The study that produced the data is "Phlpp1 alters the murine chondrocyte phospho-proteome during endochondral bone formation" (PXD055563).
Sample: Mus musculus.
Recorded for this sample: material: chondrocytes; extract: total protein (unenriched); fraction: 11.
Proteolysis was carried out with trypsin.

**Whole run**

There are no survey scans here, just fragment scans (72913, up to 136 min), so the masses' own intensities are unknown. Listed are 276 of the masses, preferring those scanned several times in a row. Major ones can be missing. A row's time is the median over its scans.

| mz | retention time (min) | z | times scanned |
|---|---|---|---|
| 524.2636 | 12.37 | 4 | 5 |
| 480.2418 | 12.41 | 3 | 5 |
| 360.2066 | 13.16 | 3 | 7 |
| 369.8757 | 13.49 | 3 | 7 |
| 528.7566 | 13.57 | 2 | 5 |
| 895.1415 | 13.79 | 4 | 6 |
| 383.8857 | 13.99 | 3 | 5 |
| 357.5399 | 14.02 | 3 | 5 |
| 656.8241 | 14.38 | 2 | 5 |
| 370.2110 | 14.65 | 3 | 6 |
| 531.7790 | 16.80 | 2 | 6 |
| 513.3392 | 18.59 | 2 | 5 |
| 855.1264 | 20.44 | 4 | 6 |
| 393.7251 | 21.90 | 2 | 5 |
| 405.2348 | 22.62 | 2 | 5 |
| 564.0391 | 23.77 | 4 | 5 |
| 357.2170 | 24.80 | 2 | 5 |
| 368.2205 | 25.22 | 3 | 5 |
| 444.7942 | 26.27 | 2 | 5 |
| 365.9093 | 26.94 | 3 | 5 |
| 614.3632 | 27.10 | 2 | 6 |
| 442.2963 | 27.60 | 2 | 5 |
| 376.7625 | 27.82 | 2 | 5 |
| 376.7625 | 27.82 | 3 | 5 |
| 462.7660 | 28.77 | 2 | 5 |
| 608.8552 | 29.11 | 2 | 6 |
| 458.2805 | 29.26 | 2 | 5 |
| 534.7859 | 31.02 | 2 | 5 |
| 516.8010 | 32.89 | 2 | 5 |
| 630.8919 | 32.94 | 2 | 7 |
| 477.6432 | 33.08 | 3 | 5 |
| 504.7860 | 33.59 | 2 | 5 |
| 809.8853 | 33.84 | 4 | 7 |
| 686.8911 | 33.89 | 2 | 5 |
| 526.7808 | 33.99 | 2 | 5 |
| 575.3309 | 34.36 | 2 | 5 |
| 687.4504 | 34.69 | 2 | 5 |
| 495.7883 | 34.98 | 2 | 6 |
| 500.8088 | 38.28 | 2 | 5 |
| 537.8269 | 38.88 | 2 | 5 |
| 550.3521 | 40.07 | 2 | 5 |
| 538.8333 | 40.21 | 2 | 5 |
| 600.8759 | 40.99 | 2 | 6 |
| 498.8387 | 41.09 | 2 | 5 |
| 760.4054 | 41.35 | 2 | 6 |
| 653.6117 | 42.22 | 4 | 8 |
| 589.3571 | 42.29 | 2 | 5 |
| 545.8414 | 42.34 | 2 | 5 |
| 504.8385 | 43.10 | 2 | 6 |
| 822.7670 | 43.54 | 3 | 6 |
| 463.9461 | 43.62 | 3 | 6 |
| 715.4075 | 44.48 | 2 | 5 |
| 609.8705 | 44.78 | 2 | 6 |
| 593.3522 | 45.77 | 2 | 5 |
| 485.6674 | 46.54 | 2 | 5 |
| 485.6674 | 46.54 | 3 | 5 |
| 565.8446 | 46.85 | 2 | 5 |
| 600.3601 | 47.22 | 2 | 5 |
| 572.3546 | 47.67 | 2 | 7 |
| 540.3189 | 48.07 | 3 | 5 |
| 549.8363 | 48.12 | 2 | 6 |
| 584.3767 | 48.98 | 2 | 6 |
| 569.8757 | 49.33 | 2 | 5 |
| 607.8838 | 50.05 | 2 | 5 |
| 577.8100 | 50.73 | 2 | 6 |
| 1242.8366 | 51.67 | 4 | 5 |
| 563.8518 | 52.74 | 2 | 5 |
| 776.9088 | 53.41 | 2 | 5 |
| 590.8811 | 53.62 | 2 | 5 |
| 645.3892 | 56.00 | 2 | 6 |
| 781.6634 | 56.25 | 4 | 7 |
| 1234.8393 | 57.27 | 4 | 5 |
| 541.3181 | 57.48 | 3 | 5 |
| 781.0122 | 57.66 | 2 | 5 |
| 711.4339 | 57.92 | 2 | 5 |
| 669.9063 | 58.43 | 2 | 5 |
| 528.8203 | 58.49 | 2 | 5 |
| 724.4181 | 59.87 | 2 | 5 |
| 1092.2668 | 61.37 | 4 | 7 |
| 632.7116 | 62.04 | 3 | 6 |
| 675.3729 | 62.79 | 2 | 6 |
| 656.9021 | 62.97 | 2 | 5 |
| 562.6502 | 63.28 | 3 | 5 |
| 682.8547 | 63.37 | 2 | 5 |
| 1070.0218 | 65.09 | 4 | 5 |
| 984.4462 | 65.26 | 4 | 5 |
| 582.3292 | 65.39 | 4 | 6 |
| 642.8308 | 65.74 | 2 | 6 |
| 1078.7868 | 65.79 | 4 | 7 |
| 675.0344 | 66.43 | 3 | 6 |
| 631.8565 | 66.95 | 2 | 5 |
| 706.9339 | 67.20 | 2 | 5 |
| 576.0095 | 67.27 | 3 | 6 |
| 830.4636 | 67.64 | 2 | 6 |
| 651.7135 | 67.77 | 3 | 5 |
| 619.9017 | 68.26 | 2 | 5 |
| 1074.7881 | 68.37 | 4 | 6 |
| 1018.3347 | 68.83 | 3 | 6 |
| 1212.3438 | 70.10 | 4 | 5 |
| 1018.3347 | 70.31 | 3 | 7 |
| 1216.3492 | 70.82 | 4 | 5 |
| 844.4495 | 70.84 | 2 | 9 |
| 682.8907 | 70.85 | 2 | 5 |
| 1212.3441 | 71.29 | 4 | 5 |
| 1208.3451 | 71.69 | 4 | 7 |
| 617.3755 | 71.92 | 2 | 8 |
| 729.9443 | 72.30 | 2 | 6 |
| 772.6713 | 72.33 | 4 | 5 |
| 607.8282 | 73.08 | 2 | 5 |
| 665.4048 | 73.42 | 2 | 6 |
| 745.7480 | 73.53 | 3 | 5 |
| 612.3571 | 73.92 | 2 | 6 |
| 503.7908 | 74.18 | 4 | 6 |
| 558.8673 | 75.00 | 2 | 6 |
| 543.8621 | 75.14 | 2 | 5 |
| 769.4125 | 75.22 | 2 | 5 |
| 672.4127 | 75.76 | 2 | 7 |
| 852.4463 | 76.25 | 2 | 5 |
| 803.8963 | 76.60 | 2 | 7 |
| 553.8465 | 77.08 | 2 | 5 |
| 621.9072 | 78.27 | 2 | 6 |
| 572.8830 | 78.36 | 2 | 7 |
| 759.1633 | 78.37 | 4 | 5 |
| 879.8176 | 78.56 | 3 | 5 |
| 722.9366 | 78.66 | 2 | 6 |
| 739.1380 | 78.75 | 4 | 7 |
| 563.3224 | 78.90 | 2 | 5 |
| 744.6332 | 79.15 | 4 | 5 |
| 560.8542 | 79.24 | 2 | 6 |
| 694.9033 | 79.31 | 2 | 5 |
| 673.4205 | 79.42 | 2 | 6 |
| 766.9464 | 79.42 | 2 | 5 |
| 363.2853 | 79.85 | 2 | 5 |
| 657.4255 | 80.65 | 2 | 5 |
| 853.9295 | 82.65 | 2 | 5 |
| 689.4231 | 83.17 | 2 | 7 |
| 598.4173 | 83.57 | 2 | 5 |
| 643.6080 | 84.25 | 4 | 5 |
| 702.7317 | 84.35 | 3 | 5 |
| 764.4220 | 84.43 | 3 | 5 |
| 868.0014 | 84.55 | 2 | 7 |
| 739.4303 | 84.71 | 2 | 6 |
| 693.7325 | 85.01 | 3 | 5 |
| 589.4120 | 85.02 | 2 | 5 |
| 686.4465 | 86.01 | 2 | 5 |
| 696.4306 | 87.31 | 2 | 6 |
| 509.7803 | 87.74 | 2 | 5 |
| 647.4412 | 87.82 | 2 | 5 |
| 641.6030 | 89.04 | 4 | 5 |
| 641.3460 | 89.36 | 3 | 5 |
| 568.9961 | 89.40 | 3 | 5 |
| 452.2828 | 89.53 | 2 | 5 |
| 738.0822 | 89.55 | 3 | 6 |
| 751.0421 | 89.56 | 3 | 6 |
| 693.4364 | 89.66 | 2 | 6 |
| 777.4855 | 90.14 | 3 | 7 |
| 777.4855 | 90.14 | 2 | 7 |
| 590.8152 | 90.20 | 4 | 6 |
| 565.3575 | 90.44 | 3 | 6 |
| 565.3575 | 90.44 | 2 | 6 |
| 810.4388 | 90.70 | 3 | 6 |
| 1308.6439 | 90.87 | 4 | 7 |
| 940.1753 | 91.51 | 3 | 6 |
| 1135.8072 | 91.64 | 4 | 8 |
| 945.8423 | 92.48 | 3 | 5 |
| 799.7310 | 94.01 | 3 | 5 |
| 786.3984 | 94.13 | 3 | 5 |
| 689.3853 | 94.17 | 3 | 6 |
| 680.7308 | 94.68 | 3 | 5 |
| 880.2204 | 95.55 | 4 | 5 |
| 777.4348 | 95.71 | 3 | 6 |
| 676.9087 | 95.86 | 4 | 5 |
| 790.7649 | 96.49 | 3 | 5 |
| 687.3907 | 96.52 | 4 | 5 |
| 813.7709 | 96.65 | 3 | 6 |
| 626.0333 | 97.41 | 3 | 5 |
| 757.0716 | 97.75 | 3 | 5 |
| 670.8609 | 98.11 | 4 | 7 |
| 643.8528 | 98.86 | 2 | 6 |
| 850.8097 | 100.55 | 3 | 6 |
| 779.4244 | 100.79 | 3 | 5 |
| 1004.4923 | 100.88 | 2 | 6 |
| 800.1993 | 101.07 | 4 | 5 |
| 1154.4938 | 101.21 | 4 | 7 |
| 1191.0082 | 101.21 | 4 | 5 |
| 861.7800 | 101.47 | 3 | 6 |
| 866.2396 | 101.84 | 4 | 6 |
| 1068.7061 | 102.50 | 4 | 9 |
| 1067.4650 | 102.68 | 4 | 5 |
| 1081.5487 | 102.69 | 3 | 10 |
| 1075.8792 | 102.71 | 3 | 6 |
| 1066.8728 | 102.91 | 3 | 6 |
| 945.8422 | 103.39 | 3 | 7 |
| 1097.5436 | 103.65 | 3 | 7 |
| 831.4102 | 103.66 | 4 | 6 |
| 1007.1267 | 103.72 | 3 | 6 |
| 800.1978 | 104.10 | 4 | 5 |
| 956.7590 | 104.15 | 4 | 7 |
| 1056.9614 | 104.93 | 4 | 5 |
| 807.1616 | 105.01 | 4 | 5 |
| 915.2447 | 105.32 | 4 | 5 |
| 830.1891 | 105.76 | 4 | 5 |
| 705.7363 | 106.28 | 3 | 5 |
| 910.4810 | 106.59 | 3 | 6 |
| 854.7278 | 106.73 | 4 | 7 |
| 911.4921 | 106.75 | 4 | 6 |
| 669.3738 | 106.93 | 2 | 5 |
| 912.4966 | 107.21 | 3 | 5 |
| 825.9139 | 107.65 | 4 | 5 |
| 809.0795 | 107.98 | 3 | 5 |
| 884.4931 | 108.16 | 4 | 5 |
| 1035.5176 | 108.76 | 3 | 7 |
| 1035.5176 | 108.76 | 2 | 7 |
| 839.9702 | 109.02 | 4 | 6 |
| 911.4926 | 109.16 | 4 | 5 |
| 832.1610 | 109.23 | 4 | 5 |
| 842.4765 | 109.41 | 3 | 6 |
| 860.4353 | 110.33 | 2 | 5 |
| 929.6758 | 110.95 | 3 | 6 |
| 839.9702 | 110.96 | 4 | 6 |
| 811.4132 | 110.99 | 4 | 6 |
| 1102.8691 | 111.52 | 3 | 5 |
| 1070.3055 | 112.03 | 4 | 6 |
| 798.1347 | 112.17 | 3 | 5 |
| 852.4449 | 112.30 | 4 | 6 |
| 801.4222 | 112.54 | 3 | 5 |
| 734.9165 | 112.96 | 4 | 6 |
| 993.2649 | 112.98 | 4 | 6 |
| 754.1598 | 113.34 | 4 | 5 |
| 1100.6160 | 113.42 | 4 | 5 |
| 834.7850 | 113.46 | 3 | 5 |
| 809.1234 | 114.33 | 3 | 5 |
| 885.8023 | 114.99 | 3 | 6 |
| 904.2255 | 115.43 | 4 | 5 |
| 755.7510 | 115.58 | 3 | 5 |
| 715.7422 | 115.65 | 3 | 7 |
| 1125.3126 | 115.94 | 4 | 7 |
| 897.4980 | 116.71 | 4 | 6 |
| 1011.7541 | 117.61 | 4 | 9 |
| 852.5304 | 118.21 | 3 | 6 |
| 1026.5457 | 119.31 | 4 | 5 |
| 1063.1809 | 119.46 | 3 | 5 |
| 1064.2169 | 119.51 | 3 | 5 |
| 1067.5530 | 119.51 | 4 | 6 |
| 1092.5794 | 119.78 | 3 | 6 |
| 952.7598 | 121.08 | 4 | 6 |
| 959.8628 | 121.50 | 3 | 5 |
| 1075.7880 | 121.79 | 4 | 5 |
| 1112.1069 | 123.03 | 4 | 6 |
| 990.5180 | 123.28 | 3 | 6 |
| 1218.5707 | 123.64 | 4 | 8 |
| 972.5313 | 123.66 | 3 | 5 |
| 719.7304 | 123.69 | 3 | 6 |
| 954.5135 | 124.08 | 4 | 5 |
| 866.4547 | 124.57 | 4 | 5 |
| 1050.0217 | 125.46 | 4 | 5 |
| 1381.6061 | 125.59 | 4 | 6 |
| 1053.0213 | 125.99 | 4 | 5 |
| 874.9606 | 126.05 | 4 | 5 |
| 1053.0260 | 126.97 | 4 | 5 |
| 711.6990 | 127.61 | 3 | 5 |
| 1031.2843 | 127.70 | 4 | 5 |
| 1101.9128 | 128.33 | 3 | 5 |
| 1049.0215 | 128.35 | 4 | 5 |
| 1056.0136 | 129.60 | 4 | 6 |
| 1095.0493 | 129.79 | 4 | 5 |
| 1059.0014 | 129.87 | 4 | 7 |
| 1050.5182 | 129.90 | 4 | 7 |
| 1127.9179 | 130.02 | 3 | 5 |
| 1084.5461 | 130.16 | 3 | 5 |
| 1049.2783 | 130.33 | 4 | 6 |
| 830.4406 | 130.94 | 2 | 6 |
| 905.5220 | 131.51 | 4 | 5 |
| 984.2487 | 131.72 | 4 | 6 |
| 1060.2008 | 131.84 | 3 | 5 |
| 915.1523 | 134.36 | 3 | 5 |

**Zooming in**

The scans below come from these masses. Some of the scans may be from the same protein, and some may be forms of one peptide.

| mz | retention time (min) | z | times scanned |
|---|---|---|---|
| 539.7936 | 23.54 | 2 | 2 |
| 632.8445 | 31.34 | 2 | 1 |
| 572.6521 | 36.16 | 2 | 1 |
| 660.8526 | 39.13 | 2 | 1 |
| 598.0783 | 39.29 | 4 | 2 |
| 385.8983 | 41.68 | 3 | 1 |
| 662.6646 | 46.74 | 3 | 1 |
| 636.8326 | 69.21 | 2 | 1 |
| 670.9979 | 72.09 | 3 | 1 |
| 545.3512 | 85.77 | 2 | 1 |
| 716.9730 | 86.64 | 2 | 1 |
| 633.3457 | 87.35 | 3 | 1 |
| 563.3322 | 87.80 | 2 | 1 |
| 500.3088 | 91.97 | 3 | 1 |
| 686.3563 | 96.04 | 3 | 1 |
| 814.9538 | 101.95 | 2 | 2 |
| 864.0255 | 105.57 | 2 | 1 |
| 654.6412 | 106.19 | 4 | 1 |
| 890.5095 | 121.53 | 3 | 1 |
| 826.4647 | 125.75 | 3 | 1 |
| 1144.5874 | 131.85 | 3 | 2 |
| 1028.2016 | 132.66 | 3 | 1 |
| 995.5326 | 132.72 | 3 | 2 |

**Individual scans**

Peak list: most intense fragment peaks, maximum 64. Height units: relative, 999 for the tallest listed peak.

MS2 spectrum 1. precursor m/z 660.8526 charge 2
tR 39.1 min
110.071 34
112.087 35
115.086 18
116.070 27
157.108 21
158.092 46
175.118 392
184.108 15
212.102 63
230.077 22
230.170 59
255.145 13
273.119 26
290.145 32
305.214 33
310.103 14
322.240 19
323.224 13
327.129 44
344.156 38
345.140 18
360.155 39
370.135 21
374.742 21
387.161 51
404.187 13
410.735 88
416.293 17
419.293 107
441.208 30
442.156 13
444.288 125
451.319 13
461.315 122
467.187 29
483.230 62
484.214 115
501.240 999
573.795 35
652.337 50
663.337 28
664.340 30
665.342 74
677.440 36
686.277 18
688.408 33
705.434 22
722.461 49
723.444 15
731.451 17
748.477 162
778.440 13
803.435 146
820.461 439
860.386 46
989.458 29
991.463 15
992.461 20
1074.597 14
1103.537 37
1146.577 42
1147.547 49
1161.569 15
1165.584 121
Peak identities: 112.087 [imm(R-NH3)]; 157.108 [y1-H2O]; 158.092 [y1-NH3]; 175.118 [y1]; 184.108 [PN-CO internal]; 212.102 [PN internal]; 230.077 [ND internal]; 273.119 [y2-NH3]; 290.145 [y2]; 305.214 [whole tag]; 327.129 [DPN internal]; 360.155 [PFD internal]; 387.161 [y3-NH3]; 404.187 [y3]; 410.735 [b4++]; 442.156 [DPND internal]; 461.315 [b1]; 483.230 [y4-H2O]; 484.214 [y4-NH3]; 501.240 [y4]; 573.795 [b7++]; 652.337 [prec-NH3++]; 677.440 [a3]; 686.277 [PFDPND internal]; 688.408 [b3-NH3]; 705.434 [b3]; 803.435 [b4-NH3]; 820.461 [b4]; 860.386 [y7]; 1146.577 [b7]
Matches:
- (tmtpro)-RPFDPNDR (confidence 99%)

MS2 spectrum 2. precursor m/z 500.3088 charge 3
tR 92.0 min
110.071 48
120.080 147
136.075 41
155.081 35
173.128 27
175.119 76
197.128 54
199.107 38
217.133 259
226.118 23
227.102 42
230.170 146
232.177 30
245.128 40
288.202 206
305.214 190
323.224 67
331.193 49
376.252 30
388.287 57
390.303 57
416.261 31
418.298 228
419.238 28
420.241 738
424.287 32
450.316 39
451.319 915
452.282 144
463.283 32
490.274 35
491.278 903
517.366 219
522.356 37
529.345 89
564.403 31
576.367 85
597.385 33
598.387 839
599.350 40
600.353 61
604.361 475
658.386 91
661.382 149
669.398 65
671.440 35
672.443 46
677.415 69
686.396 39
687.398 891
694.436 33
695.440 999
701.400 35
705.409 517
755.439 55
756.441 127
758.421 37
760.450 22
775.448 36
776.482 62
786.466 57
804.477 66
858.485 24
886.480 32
Peak identities: 120.080 [imm(F)]; 197.128 [VP internal]; 217.133 [PF-CO internal]; 245.128 [PF internal]; 305.214 [whole tag]; 420.241 [b1]; 451.319 [y1]; 463.283 [a2]; 491.278 [b2]; 576.367 [a3]; 598.387 [y2]; 604.361 [b3]; 677.415 [a4]; 687.398 [b4-H2O]; 695.440 [y3]; 705.409 [b4]; 776.482 [a5]; 786.466 [b5-H2O]; 804.477 [b5]
Matches:
- (tmtpro)-N(deam)AITVPFK(tmtpro) (confidence 99%)

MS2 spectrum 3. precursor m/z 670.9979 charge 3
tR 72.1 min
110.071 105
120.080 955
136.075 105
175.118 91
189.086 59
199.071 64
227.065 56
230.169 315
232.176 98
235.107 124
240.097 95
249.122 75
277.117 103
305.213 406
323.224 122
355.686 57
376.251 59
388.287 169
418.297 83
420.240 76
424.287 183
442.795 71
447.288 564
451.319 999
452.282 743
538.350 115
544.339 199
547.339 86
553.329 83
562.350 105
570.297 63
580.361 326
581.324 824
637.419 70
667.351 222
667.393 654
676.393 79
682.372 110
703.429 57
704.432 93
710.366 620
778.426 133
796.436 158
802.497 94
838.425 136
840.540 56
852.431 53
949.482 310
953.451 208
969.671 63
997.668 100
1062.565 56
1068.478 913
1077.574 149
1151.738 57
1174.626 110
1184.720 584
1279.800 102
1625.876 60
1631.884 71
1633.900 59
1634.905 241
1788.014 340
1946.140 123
Peak identities: 120.080 [imm(F)]; 249.122 [FE-CO internal]; 277.117 [FE internal]; 305.213 [whole tag]; 424.287 [a1]; 451.319 [y1]; 452.282 [b1]; 553.329 [a2]; 562.350 [y2-H2O]; 580.361 [y2]; 581.324 [b2]; 667.393 [y3]; 682.372 [a3]; 710.366 [b3]; 778.426 [y4-H2O]; 796.436 [y4]; 838.425 [b4]; 953.451 [b5]; 1068.478 [b6]
Matches:
- (tmtpro)-FEEQDDFESEK(tmtpro) (confidence 99%)

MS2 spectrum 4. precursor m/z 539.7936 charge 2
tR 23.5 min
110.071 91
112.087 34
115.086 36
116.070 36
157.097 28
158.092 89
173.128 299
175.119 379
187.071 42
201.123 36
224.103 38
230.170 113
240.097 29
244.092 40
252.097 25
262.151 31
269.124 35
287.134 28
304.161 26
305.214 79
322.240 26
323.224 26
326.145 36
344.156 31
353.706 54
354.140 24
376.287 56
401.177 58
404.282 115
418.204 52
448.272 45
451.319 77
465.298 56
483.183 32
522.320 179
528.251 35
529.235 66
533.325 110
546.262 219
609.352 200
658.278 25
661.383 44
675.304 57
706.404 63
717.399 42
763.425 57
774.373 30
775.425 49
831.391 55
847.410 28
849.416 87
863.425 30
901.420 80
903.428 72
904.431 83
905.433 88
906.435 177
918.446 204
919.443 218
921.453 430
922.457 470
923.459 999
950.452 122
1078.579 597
Peak identities: 112.087 [imm(R-NH3)]; 158.092 [y1-NH3]; 175.119 [y1]; 244.092 [GGE internal]; 287.134 [y2-NH3]; 304.161 [y2]; 305.214 [whole tag]; 344.156 [y3-NH3]; 376.287 [a1]; 401.177 [y4-NH3]; 404.282 [b1]; 418.204 [y4]; 528.251 [y5-H2O]; 529.235 [y5-NH3]; 533.325 [b2]; 546.262 [y5]; 658.278 [y6-NH3]; 661.383 [b3]; 675.304 [y6]; 775.425 [b5]; 1078.579 [prec]
Matches:
- (tmtpro)-VEQGGER (confidence 99%)

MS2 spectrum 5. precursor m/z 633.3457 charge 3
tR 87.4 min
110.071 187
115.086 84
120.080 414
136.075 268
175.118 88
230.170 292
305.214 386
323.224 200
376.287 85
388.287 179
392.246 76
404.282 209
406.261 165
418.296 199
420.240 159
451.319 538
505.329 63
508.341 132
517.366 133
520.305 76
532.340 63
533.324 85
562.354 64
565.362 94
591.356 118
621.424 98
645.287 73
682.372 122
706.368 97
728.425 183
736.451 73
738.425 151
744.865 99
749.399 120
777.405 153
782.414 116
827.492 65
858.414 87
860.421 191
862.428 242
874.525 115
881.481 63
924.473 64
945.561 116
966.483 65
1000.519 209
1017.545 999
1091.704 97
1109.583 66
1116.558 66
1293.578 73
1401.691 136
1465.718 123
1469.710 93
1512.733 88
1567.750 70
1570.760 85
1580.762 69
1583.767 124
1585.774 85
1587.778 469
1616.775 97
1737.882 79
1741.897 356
Peak identities: 120.080 [imm(F)]; 305.214 [whole tag]; 451.319 [y1]; 565.362 [y2]; 591.356 [b2-NH3]; 738.425 [b3-NH3]; 782.414 [y4]; 881.481 [y5]; 1000.519 [b5-NH3]; 1017.545 [b5]
Matches:
- (tmtpro)-RFFFDVGC(cam)NK(tmtpro) (confidence 90%)

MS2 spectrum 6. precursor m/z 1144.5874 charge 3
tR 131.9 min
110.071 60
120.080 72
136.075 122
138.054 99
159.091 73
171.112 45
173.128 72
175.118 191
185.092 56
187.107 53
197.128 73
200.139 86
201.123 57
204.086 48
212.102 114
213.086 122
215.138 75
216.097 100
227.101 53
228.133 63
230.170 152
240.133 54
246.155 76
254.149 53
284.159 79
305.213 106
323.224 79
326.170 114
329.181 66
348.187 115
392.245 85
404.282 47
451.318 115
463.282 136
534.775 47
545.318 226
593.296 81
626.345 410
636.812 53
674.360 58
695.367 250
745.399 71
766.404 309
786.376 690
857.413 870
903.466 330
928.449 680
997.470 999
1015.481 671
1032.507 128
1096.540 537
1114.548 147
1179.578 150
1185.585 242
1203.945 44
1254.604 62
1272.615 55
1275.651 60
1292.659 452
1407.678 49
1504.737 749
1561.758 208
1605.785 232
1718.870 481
Peak identities: 120.080 [imm(F)]; 136.075 [imm(Y)]; 159.091 [imm(W)]; 171.112 [VA internal]; 173.128 [SL-CO internal]; 175.118 [y1]; 185.092 [PD-CO internal]; 187.107 [SV internal]; 197.128 [LT-H2O internal]; 200.139 [NI-CO internal]; 201.123 [SL internal]; 213.086 [PD internal]; 215.138 [LT internal]; 216.097 [TN internal]; 228.133 [NI internal]; 246.155 [y2]; 305.213 [whole tag]; 326.170 [PDL internal]; 329.181 [LTN internal]; 392.245 [b1]; 463.282 [b2]; 545.318 [y4]; 626.345 [b3]; 674.360 [y5]; 745.399 [y6]; 786.376 [b4]; 857.413 [b5]; 903.466 [y8]; 928.449 [b6]; 997.470 [b7-H2O]; 1015.481 [b7]; 1032.507 [y9]; 1096.540 [b8-H2O]; 1114.548 [b8]; 1179.578 [y10]; 1185.585 [b9]; 1254.604 [b10-H2O]; 1272.615 [b10]; 1292.659 [y11]; 1407.678 [y12]; 1504.737 [y13]; 1605.785 [y14]; 1718.870 [y15]
Matches:
- (tmtpro)-SAYC(cam)AASVASLTNIITPDLFEGTAEWIAR (confidence 99%)

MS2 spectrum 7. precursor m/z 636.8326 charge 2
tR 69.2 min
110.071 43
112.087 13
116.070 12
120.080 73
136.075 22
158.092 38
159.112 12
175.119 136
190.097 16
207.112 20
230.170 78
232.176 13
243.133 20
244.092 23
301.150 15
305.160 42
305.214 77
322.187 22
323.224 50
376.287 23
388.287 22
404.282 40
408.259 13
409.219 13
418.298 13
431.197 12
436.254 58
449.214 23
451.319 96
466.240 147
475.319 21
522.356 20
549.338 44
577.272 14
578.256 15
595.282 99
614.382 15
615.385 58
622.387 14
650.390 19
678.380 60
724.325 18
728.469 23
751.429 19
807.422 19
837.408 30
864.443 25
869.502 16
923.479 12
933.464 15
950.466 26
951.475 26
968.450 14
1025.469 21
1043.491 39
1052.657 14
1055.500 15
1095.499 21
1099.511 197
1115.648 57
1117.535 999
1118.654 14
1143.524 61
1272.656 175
Peak identities: 112.087 [imm(R-NH3)]; 120.080 [imm(F)]; 158.092 [y1-NH3]; 175.119 [y1]; 305.160 [y2-NH3]; 305.214 [whole tag]; 322.187 [y2]; 408.259 [a1]; 409.219 [y3]; 436.254 [b1]; 449.214 [y4-NH3]; 466.240 [y4]; 549.338 [b2]; 577.272 [y5-H2O]; 578.256 [y5-NH3]; 595.282 [y5]; 650.390 [a3]; 678.380 [b3]; 724.325 [y6]; 807.422 [b4]; 837.408 [y7]; 864.443 [b5]; 923.479 [a6]; 933.464 [b6-H2O]; 951.475 [b6]; 1272.656 [prec]
Matches:
- (tmtpro)-MLEEGSFR (confidence 99%)

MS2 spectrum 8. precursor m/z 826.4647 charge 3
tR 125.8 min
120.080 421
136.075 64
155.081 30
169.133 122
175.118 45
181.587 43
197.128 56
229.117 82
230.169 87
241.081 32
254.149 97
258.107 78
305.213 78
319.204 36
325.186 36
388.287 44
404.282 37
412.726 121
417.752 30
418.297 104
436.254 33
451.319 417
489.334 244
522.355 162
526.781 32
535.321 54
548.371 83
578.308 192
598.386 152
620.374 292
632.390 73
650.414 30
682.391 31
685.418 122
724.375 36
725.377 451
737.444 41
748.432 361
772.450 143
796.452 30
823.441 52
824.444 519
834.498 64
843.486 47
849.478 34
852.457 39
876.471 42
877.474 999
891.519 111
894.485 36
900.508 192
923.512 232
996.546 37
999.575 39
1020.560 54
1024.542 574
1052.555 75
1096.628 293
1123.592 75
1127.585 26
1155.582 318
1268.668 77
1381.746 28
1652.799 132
Peak identities: 120.080 [imm(F)]; 169.133 [PV-CO internal]; 197.128 [PV internal]; 254.149 [PVG internal]; 258.107 [QE internal]; 305.213 [whole tag]; 325.186 [PVGA internal]; 418.297 [b1]; 451.319 [y1]; 489.334 [b2]; 598.386 [y2]; 620.374 [b3]; 685.418 [y3]; 748.432 [b4]; 772.450 [y4]; 843.486 [y5]; 849.478 [a5]; 877.474 [b5]; 900.508 [y6]; 996.546 [a6]; 999.575 [y7]; 1024.542 [b6]; 1096.628 [y8]; 1127.585 [a7]; 1155.582 [b7]; 1268.668 [b8]; 1381.746 [b9]
Matches:
- (tmtpro)-LAMQEFMILPVGASSFK(tmtpro) (confidence 99%)
Probably mixed in: (tmtpro)-SADFVVEAIGDDVGTLGFSVEGPSQAK(tmtpro), 4+, precursor 826.69. Ions: 522.355 [y2]; 578.308 [b3]; 650.414 [y3]; 725.377 [b4]; 737.444 [y4]; 824.444 [b5]; 834.498 [y5]; 891.519 [y6]; 923.512 [b6]; 1020.560 [y7]; 1052.555 [b7]; 1123.592 [b8]

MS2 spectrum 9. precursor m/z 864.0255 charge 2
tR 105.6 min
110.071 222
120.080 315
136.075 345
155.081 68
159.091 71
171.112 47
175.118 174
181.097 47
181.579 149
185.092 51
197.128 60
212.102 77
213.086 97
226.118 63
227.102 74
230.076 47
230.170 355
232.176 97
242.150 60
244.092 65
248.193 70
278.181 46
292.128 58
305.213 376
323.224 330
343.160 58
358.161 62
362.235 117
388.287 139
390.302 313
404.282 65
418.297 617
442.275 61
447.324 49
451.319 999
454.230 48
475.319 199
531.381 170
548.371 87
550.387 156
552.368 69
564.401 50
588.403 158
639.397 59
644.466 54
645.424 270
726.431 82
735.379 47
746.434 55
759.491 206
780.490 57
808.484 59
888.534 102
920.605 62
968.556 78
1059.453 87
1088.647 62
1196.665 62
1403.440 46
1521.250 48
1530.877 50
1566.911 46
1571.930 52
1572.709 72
Peak identities: 305.213 [whole tag]; 358.161 [LDE internal]; 390.302 [a1]; 418.297 [b1]; 451.319 [y1]; 531.381 [b2]; 552.368 [y2]; 639.397 [y3]; 644.466 [b3]; 726.431 [y4]; 759.491 [b4]; 888.534 [b5]; 968.556 [y6]; 1088.647 [b7]; 1196.665 [y8]
Matches:
- (tmtpro)-ILLDELSSTK(tmtpro) (confidence 99%)

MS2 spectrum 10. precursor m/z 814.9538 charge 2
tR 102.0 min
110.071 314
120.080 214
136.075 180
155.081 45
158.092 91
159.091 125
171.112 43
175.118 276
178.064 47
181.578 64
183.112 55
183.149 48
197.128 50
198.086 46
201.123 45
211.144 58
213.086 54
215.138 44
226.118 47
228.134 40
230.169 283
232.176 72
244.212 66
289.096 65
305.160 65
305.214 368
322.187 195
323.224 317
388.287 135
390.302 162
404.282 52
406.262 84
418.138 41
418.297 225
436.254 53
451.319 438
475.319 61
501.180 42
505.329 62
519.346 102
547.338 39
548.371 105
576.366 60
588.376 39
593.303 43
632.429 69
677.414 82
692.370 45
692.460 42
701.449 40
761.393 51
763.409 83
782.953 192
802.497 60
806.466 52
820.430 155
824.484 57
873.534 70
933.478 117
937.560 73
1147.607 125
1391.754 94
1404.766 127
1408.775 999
Peak identities: 120.080 [imm(F)]; 158.092 [y1-NH3]; 175.118 [y1]; 305.160 [y2-NH3]; 305.214 [whole tag]; 322.187 [y2]; 390.302 [a1]; 418.297 [b1]; 519.346 [b2]; 593.303 [y5]; 632.429 [b3]; 692.370 [y6]; 701.449 [b4-H2O]; 763.409 [y7]; 782.953 [prec-CH4SO++]; 802.497 [b5-CH4SO]; 873.534 [b6-CH4SO]; 933.478 [y9-CH4SO]; 1147.607 [y11-CH4SO]
Matches:
- (tmtpro)-LTLSM(ox)AVAAEFR (confidence 99%)

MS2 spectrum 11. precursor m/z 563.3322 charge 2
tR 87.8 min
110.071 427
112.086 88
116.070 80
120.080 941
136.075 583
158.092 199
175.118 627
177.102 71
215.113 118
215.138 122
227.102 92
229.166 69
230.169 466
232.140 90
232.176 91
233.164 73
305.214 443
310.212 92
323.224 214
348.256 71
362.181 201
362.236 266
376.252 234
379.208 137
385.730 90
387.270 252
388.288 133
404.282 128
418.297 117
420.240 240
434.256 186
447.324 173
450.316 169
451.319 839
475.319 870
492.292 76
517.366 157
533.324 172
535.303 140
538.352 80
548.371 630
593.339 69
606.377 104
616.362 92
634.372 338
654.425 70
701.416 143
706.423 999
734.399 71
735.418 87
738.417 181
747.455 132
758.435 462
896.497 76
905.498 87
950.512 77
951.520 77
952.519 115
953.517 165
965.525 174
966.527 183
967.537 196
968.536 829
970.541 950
Peak identities: 112.086 [imm(R-NH3)]; 120.080 [imm(F)]; 158.092 [y1-NH3]; 175.118 [y1]; 215.113 [y2-NH3]; 232.140 [y2]; 305.214 [whole tag]; 362.181 [y3-NH3]; 379.208 [y3]; 420.240 [b1]; 492.292 [y4]; 533.324 [b2]; 593.339 [y5]; 606.377 [a3]; 616.362 [b3-H2O]; 634.372 [b3]; 706.423 [y6]; 747.455 [b4]
Matches:
- (tmtpro)-DLTLFGR (confidence 99%)

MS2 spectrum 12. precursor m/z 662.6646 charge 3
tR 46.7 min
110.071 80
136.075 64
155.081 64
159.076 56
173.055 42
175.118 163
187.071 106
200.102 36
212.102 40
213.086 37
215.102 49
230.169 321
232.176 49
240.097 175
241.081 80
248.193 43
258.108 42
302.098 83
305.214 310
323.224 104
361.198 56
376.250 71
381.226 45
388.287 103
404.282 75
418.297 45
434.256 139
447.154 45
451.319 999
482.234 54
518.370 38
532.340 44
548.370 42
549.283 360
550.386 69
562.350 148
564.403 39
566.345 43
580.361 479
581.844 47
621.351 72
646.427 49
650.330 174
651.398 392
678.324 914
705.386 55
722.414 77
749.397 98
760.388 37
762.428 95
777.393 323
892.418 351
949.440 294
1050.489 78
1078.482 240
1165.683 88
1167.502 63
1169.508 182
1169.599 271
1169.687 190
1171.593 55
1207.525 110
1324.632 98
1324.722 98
Peak identities: 159.076 [GE-CO internal]; 173.055 [DG internal]; 187.071 [GE internal]; 200.102 [QA internal]; 215.102 [VD internal]; 240.097 [EQ-H2O internal]; 258.108 [EQ internal]; 302.098 [DGE internal]; 305.214 [whole tag]; 381.226 [y4-H2O++]; 434.256 [b1]; 451.319 [y1]; 549.283 [b2]; 562.350 [y2-H2O]; 580.361 [y2]; 650.330 [a3]; 651.398 [y3]; 678.324 [b3]; 749.397 [a4]; 762.428 [y4-NH3]; 777.393 [b4]; 892.418 [b5]; 949.440 [b6]; 1050.489 [a7]; 1078.482 [b7]; 1207.525 [b8]
Matches:
- (tmtpro)-EDEVDGEEQAEK(tmtpro) (confidence 99%)

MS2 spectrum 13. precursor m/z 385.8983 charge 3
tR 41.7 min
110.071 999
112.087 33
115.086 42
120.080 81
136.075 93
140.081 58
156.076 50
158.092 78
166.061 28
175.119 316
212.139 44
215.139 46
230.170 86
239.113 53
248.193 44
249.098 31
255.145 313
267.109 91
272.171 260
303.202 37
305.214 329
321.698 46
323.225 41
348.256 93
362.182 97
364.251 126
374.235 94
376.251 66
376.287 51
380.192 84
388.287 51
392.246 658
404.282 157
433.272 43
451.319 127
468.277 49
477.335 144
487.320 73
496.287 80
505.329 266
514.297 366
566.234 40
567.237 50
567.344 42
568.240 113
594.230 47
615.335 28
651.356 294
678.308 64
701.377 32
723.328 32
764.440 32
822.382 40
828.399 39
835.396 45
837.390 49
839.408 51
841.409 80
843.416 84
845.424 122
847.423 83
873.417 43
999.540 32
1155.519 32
Peak identities: 110.071 [imm(H)]; 112.087 [imm(R-NH3)]; 158.092 [y1-NH3]; 175.119 [y1]; 239.113 [HE-CO internal]; 249.098 [HE-H2O internal]; 255.145 [y2-NH3]; 267.109 [HE internal]; 272.171 [y2]; 305.214 [whole tag]; 321.698 [b3++]; 362.182 [IHE-H2O internal]; 364.251 [a1]; 380.192 [IHE internal]; 392.246 [b1]; 477.335 [a2]; 487.320 [b2-H2O]; 496.287 [y4-H2O]; 505.329 [b2]; 514.297 [y4]; 651.356 [y5]; 764.440 [y6]
Matches:
- (tmtpro)-SIHEIPR (confidence 98%)

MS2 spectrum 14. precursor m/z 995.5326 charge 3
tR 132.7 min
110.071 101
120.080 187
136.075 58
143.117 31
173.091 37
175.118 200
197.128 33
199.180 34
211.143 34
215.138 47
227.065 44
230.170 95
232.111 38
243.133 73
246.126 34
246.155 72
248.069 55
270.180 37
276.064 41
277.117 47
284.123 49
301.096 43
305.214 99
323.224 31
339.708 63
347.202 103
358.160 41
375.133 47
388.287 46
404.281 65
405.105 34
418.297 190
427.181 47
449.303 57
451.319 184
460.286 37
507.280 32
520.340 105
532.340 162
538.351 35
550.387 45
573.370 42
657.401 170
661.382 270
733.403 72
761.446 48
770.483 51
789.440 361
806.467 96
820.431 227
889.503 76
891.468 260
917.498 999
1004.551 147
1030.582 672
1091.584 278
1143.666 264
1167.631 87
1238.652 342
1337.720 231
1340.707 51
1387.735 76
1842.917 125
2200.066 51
Peak identities: 120.080 [imm(F)]; 173.091 [TA internal]; 175.118 [y1]; 197.128 [IT-H2O internal]; 215.138 [IT internal]; 243.133 [LE internal]; 246.155 [y2]; 248.069 [SC(cam) internal]; 276.064 [DC(cam) internal]; 305.214 [whole tag]; 347.202 [y3]; 358.160 [LED internal]; 375.133 [DC(cam)V internal]; 405.105 [EDC(cam) internal]; 418.297 [b1]; 460.286 [y4]; 532.340 [b2]; 573.370 [y5]; 661.382 [b3]; 733.403 [y6]; 761.446 [a4]; 789.440 [b4]; 820.431 [y7]; 889.503 [a5]; 891.468 [y8]; 917.498 [b5]; 1004.551 [y9]; 1030.582 [b6]; 1091.584 [y10]; 1143.666 [b7]; 1238.652 [y11]; 1337.720 [y12]; 1387.735 [b9]
Matches:
- (tmtpro)-LNEQQILEDC(cam)VVFSLASC(cam)IITAR with an M+1 precursor (confidence 90%)

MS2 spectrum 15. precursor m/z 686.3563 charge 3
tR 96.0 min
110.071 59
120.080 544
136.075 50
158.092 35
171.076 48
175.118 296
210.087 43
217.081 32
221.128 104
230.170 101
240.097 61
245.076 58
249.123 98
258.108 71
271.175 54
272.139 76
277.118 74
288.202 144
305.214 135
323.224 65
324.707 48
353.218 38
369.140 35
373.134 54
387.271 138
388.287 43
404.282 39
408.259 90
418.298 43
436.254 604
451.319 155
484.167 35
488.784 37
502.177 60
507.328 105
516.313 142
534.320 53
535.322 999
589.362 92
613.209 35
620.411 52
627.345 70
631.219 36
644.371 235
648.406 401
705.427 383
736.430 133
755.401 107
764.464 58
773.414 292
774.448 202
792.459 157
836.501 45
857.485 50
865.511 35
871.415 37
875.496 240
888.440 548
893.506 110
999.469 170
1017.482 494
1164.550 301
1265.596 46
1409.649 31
Peak identities: 120.080 [imm(F)]; 158.092 [y1-NH3]; 175.118 [y1]; 217.081 [ED-CO internal]; 221.128 [TF-CO internal]; 240.097 [EQ-H2O internal]; 245.076 [ED internal]; 249.123 [TF internal]; 258.108 [EQ internal]; 271.175 [y2-NH3]; 277.118 [FE internal]; 288.202 [y2]; 305.214 [whole tag]; 373.134 [DEQ internal]; 387.271 [y3]; 408.259 [a1]; 436.254 [b1]; 502.177 [EDEQ internal]; 507.328 [a2]; 516.313 [y4]; 535.322 [b2]; 620.411 [a3]; 627.345 [y5-NH3]; 644.371 [y5]; 648.406 [b3]; 705.427 [b4]; 755.401 [y6-H2O]; 764.464 [a5]; 773.414 [y6]; 774.448 [b5-H2O]; 792.459 [b5]; 865.511 [a6]; 871.415 [y7-NH3]; 875.496 [b6-H2O]; 888.440 [y7]; 893.506 [b6]; 999.469 [y8-H2O]; 1017.482 [y8]; 1164.550 [y9]; 1265.596 [y10]; 1409.649 [y12]
Matches:
- (tmtpro)-MVLGSTFEDEQEVIR (confidence 99%)

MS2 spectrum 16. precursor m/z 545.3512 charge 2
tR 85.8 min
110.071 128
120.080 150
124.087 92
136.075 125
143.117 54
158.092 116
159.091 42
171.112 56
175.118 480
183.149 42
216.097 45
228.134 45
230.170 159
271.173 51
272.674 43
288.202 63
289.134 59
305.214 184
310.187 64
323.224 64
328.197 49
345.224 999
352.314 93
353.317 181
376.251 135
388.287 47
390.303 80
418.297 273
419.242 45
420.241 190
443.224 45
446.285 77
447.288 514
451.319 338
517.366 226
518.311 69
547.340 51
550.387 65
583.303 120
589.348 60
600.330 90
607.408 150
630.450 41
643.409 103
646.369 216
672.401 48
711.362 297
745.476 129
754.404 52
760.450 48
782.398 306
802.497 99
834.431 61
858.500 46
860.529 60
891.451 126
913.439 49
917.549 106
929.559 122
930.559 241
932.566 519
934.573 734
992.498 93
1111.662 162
Peak identities: 158.092 [y1-NH3]; 175.118 [y1]; 271.173 [y2-NH3]; 288.202 [y2]; 305.214 [whole tag]; 328.197 [y3-NH3]; 345.224 [y3]; 390.303 [a1]; 418.297 [b1]; 443.224 [y4-NH3]; 517.366 [b2]; 630.450 [b3]; 672.401 [y6]; 745.476 [b4]; 802.497 [b5]
Matches:
- (tmtpro)-LVIDGLR (confidence 50%)
- (tmtpro)-IVIDGLR (confidence 50%)
The sequence fits with Ile and with Leu.

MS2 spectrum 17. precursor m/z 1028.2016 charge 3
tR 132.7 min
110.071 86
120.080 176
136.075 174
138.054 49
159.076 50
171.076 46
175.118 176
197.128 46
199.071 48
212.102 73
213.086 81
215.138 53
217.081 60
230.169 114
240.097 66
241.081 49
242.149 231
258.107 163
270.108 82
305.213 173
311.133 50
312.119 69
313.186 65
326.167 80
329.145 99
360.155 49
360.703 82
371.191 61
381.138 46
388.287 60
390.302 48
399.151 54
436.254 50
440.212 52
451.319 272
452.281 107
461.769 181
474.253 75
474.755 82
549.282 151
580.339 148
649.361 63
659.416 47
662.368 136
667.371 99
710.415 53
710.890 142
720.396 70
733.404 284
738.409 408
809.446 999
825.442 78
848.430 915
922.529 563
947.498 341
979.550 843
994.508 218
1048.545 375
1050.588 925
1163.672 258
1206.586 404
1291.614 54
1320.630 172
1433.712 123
Peak identities: 120.080 [imm(F)]; 175.118 [y1]; 305.213 [whole tag]; 360.155 [PDF internal]; 440.212 [LNPD internal]; 549.282 [b2]; 662.368 [b3]; 733.404 [b4]; 848.430 [b5]; 947.498 [b6]; 994.508 [y8]; 1048.545 [b7]; 1206.586 [y10]; 1291.614 [b9-H2O]; 1320.630 [y11]; 1433.712 [y12]
Matches:
- (tmtpro)-DELADVTC(cam)TLLLLNPDFTTAWNVR with an M+1 precursor (confidence 90%)

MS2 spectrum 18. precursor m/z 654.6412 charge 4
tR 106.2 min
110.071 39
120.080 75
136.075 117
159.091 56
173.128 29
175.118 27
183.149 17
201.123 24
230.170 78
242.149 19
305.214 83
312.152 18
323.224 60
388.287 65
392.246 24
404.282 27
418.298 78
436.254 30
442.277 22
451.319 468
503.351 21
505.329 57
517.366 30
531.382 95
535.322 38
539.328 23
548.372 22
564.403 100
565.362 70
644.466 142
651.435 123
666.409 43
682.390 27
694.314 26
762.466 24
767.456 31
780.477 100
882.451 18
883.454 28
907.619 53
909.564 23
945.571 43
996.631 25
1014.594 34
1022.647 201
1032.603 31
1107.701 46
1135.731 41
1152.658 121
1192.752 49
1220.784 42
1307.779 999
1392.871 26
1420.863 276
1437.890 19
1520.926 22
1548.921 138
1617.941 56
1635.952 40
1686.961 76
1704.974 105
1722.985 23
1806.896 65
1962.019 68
Peak identities: 173.128 [SI-CO internal]; 201.123 [SI internal]; 242.149 [IQ internal]; 305.214 [whole tag]; 451.319 [y1]; 564.403 [y2]; 651.435 [y3]; 762.466 [y4-H2O]; 780.477 [y4]; 907.619 [b3]; 1022.647 [b4]; 1135.731 [b5]; 1192.752 [b6]; 1307.779 [b7]; 1392.871 [a8]; 1420.863 [b8]; 1520.926 [a9]; 1548.921 [b9]; 1617.941 [b10-H2O]; 1635.952 [b10]; 1704.974 [b11-H2O]; 1722.985 [b11]
Matches:
- (tmtpro)-K(tmtpro)GIDLGDIQSSIESIK(tmtpro) (confidence 99%)

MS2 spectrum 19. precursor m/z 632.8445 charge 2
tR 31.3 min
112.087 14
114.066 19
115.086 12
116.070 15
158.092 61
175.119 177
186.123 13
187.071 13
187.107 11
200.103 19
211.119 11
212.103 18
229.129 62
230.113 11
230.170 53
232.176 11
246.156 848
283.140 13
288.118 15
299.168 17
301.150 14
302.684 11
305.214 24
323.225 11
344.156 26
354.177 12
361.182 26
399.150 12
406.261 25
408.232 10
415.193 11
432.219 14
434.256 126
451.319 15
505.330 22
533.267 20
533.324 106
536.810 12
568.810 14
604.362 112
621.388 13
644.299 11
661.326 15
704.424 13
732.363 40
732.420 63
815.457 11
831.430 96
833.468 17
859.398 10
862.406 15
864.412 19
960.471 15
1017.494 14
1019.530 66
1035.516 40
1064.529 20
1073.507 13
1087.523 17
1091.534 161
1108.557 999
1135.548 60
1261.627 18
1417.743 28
Peak identities: 112.087 [imm(R-NH3)]; 158.092 [y1-NH3]; 175.119 [y1]; 187.071 [AD internal]; 200.103 [AQ internal]; 212.103 [QT-H2O internal]; 229.129 [y2-NH3]; 230.113 [QT internal]; 246.156 [y2]; 283.140 [AQT-H2O internal]; 288.118 [TAD internal]; 299.168 [VAQ internal]; 301.150 [AQT internal]; 305.214 [whole tag]; 344.156 [y3-NH3]; 361.182 [y3]; 406.261 [a1]; 415.193 [y4-NH3]; 432.219 [y4]; 434.256 [b1]; 505.330 [a2]; 533.267 [y5]; 533.324 [b2]; 604.362 [b3]; 644.299 [y6-NH3]; 661.326 [y6]; 704.424 [a4]; 732.363 [y7]; 732.420 [b4]; 815.457 [b5-H2O]; 831.430 [y8]; 833.468 [b5]; 1019.530 [b7]
Matches:
- (tmtpro)-EVAQTADAR (confidence 99%)

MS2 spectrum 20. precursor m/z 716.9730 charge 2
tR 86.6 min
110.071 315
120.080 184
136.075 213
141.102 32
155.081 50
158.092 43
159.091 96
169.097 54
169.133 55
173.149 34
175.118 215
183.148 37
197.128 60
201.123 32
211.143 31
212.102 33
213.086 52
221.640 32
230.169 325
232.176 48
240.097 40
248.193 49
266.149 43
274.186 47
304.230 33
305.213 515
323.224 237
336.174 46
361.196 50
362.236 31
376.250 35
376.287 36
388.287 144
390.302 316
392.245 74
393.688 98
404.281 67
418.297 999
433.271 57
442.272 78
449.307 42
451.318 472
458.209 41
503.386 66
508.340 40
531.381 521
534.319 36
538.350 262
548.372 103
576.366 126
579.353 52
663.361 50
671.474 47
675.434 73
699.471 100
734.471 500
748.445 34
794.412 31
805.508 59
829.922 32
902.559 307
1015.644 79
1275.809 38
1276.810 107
Peak identities: 141.102 [PA-CO internal]; 169.097 [PA internal]; 169.133 [PV-CO internal]; 183.148 [LP-CO internal]; 197.128 [PV internal]; 211.143 [LP internal]; 266.149 [PAP internal]; 305.213 [whole tag]; 390.302 [a1]; 418.297 [b1]; 451.318 [y1]; 503.386 [a2]; 531.381 [b2]; 538.350 [y2]; 671.474 [a4]; 699.471 [b4]; 734.471 [y4]; 805.508 [y5]; 902.559 [y6]; 1015.644 [y7]
Matches:
- (tmtpro)-LLPAPVSK(tmtpro) (confidence 99%)

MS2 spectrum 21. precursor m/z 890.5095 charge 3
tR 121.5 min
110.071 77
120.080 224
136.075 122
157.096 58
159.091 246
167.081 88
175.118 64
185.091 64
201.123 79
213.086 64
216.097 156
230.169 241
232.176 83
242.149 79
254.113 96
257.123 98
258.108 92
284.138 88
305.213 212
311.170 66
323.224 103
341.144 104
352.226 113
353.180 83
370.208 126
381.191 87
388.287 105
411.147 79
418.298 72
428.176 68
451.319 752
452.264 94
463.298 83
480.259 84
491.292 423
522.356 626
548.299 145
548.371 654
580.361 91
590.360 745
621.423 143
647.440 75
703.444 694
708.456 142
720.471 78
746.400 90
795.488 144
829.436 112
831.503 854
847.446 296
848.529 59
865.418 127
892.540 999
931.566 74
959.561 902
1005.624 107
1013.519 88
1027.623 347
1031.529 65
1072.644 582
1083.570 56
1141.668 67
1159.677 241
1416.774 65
Peak identities: 120.080 [imm(F)]; 157.096 [PS-CO internal]; 159.091 [imm(W)]; 167.081 [PS-H2O internal]; 185.091 [PS internal]; 201.123 [LS internal]; 216.097 [SQ internal]; 242.149 [LQ internal]; 257.123 [QQ internal]; 258.108 [QE internal]; 305.213 [whole tag]; 370.208 [LQQ internal]; 451.319 [y1]; 463.298 [a1]; 491.292 [b1]; 522.356 [y2]; 590.360 [b2]; 621.423 [y3]; 703.444 [b3]; 708.456 [y4]; 795.488 [y5]; 831.503 [b4]; 892.540 [y6]; 931.566 [a5]; 959.561 [b5]; 1005.624 [y7]; 1072.644 [b6]; 1141.668 [b7-H2O]; 1159.677 [b7]; 1416.774 [b9]
Matches:
- (tmtpro)-WVLQQLSQETFLPSSVAK(tmtpro) (confidence 99%)

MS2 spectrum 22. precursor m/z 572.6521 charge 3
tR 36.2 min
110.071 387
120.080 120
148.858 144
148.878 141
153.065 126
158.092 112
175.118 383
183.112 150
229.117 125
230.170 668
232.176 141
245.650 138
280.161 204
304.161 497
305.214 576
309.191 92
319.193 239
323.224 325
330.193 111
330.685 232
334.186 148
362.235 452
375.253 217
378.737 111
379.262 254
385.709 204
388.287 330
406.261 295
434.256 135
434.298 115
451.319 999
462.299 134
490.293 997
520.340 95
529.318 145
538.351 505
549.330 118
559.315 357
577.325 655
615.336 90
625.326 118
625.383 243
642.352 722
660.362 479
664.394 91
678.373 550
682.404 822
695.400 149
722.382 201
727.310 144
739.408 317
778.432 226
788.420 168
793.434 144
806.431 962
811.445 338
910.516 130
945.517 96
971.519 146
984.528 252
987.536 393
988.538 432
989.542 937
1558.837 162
Peak identities: 229.117 [VE internal]; 305.214 [whole tag]; 362.235 [b1]; 451.319 [y1]; 462.299 [a2]; 490.293 [b2]; 520.340 [y2-H2O]; 538.351 [y2]; 549.330 [a3]; 559.315 [b3-H2O]; 577.325 [b3]; 625.383 [y3]; 660.362 [b4-H2O]; 664.394 [y4-H2O]; 678.373 [b4]; 682.404 [y4]; 778.432 [a5]; 788.420 [b5-H2O]; 793.434 [y5-H2O]; 806.431 [b5]; 811.445 [y5]; 910.516 [y6]
Matches:
- (tmtpro)-GQSTQVEGSSK(tmtpro) (confidence 99%)

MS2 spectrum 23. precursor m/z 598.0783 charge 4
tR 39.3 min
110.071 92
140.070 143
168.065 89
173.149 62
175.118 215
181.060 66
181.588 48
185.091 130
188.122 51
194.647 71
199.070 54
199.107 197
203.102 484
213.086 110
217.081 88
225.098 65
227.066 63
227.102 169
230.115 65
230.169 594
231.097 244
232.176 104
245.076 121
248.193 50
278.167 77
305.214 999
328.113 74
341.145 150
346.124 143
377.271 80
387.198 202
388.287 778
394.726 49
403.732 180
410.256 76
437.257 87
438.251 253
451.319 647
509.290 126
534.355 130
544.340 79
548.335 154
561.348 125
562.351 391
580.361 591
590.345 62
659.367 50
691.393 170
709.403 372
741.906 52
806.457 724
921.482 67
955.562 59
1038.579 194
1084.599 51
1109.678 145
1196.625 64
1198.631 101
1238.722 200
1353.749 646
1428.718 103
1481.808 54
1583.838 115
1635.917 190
Peak identities: 203.102 [a2]; 213.086 [b2-H2O]; 231.097 [b2]; 305.214 [whole tag]; 328.113 [b3-H2O]; 346.124 [b3]; 394.726 [y4-H2O++]; 403.732 [y4++]; 451.319 [y1]; 562.351 [y2-H2O]; 580.361 [y2]; 691.393 [y3-H2O]; 709.403 [y3]; 806.457 [y4]; 921.482 [y5]; 1109.678 [K(tmtpro)EK(tmtpro)D internal]; 1583.838 [b8]
Matches:
- TEDEK(tmtpro)EK(tmtpro)DPEEK(tmtpro) (confidence 99%)

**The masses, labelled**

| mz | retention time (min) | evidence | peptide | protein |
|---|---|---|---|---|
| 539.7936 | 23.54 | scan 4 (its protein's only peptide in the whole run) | (tmtpro)-VEQGGER | Slc4a4 (rests on one peptide) |
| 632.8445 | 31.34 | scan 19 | (tmtpro)-EVAQTADAR | Plcg1 |
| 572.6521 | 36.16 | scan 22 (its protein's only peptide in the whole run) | (tmtpro)-GQSTQVEGSSK(tmtpro) | Kmt2a (rests on one peptide) |
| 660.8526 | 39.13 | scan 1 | (tmtpro)-RPFDPNDR | Srsf7 |
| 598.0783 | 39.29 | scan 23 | TEDEK(tmtpro)EK(tmtpro)DPEEK(tmtpro) | Hdac1 |
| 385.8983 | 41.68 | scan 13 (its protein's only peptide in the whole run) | (tmtpro)-SIHEIPR | Ncor2 (or a close relative) (rests on one peptide) |
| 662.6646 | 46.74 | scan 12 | (tmtpro)-EDEVDGEEQAEK(tmtpro) | Cfdp1 |
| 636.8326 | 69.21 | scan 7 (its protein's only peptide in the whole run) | (tmtpro)-MLEEGSFR | Derl2 (or a close relative) (rests on one peptide) |
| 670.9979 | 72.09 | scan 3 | (tmtpro)-FEEQDDFESEK(tmtpro) | Osbpl8 |
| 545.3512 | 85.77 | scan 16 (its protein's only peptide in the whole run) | (tmtpro)-LVIDGLR (I or L uncertain) | Lama4 (or a close relative) (rests on one peptide) |
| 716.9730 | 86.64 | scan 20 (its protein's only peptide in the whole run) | (tmtpro)-LLPAPVSK(tmtpro) | Orc2 (rests on one peptide) |
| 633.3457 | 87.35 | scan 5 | (tmtpro)-RFFFDVGC(cam)NK(tmtpro) | Purb |
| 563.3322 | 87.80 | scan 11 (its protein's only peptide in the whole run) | (tmtpro)-DLTLFGR | Pank3 (rests on one peptide) |
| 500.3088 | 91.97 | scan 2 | (tmtpro)-N(deam)AITVPFK(tmtpro) | Purb |
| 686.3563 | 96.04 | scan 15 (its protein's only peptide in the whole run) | (tmtpro)-MVLGSTFEDEQEVIR | Cyp20a1 (rests on one peptide) |
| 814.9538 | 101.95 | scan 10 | (tmtpro)-LTLSM(ox)AVAAEFR | Purb |
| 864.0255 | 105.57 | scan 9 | (tmtpro)-ILLDELSSTK(tmtpro) | Ptar1 |
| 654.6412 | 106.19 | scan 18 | (tmtpro)-K(tmtpro)GIDLGDIQSSIESIK(tmtpro) | Osbpl8 |
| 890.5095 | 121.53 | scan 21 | (tmtpro)-WVLQQLSQETFLPSSVAK(tmtpro) | Ptar1 |
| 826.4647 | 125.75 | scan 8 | (tmtpro)-LAMQEFMILPVGASSFK(tmtpro) | Eno3 |
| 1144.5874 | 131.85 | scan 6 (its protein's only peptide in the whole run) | (tmtpro)-SAYC(cam)AASVASLTNIITPDLFEGTAEWIAR | Fntb (rests on one peptide) |
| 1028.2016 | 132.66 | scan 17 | (tmtpro)-DELADVTC(cam)TLLLLNPDFTTAWNVR with an M+1 precursor | Ptar1 |
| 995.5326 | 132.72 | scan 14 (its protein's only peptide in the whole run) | (tmtpro)-LNEQQILEDC(cam)VVFSLASC(cam)IITAR with an M+1 precursor | Cyp20a1 (rests on one peptide) |

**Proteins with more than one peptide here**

- Scans 2, 5 and 10: 3 peptides of Transcriptional regulator protein Pur-beta (Purb, O35295). These scans cover residues 85-96, 243-252 and 268-275 of its 324 residues.
- Scans 3 and 18: 2 peptides of Oxysterol-binding protein-related protein 8 (Osbpl8, B9EJ86). These scans cover residues 675-685 and 823-838 of its 889 residues.
- Scans 9, 17 and 21: 3 peptides of Protein prenyltransferase alpha subunit repeat containing 1 (Ptar1, A0A494B9V8). These scans cover residues 85-108, 145-162 and 215-224 of its 424 residues.
- Scans 14 and 15: 2 peptides of Cytochrome P450 20A1 (Cyp20a1, Q8BKE6). These scans cover residues 179-193 and 261-283 of its 462 residues.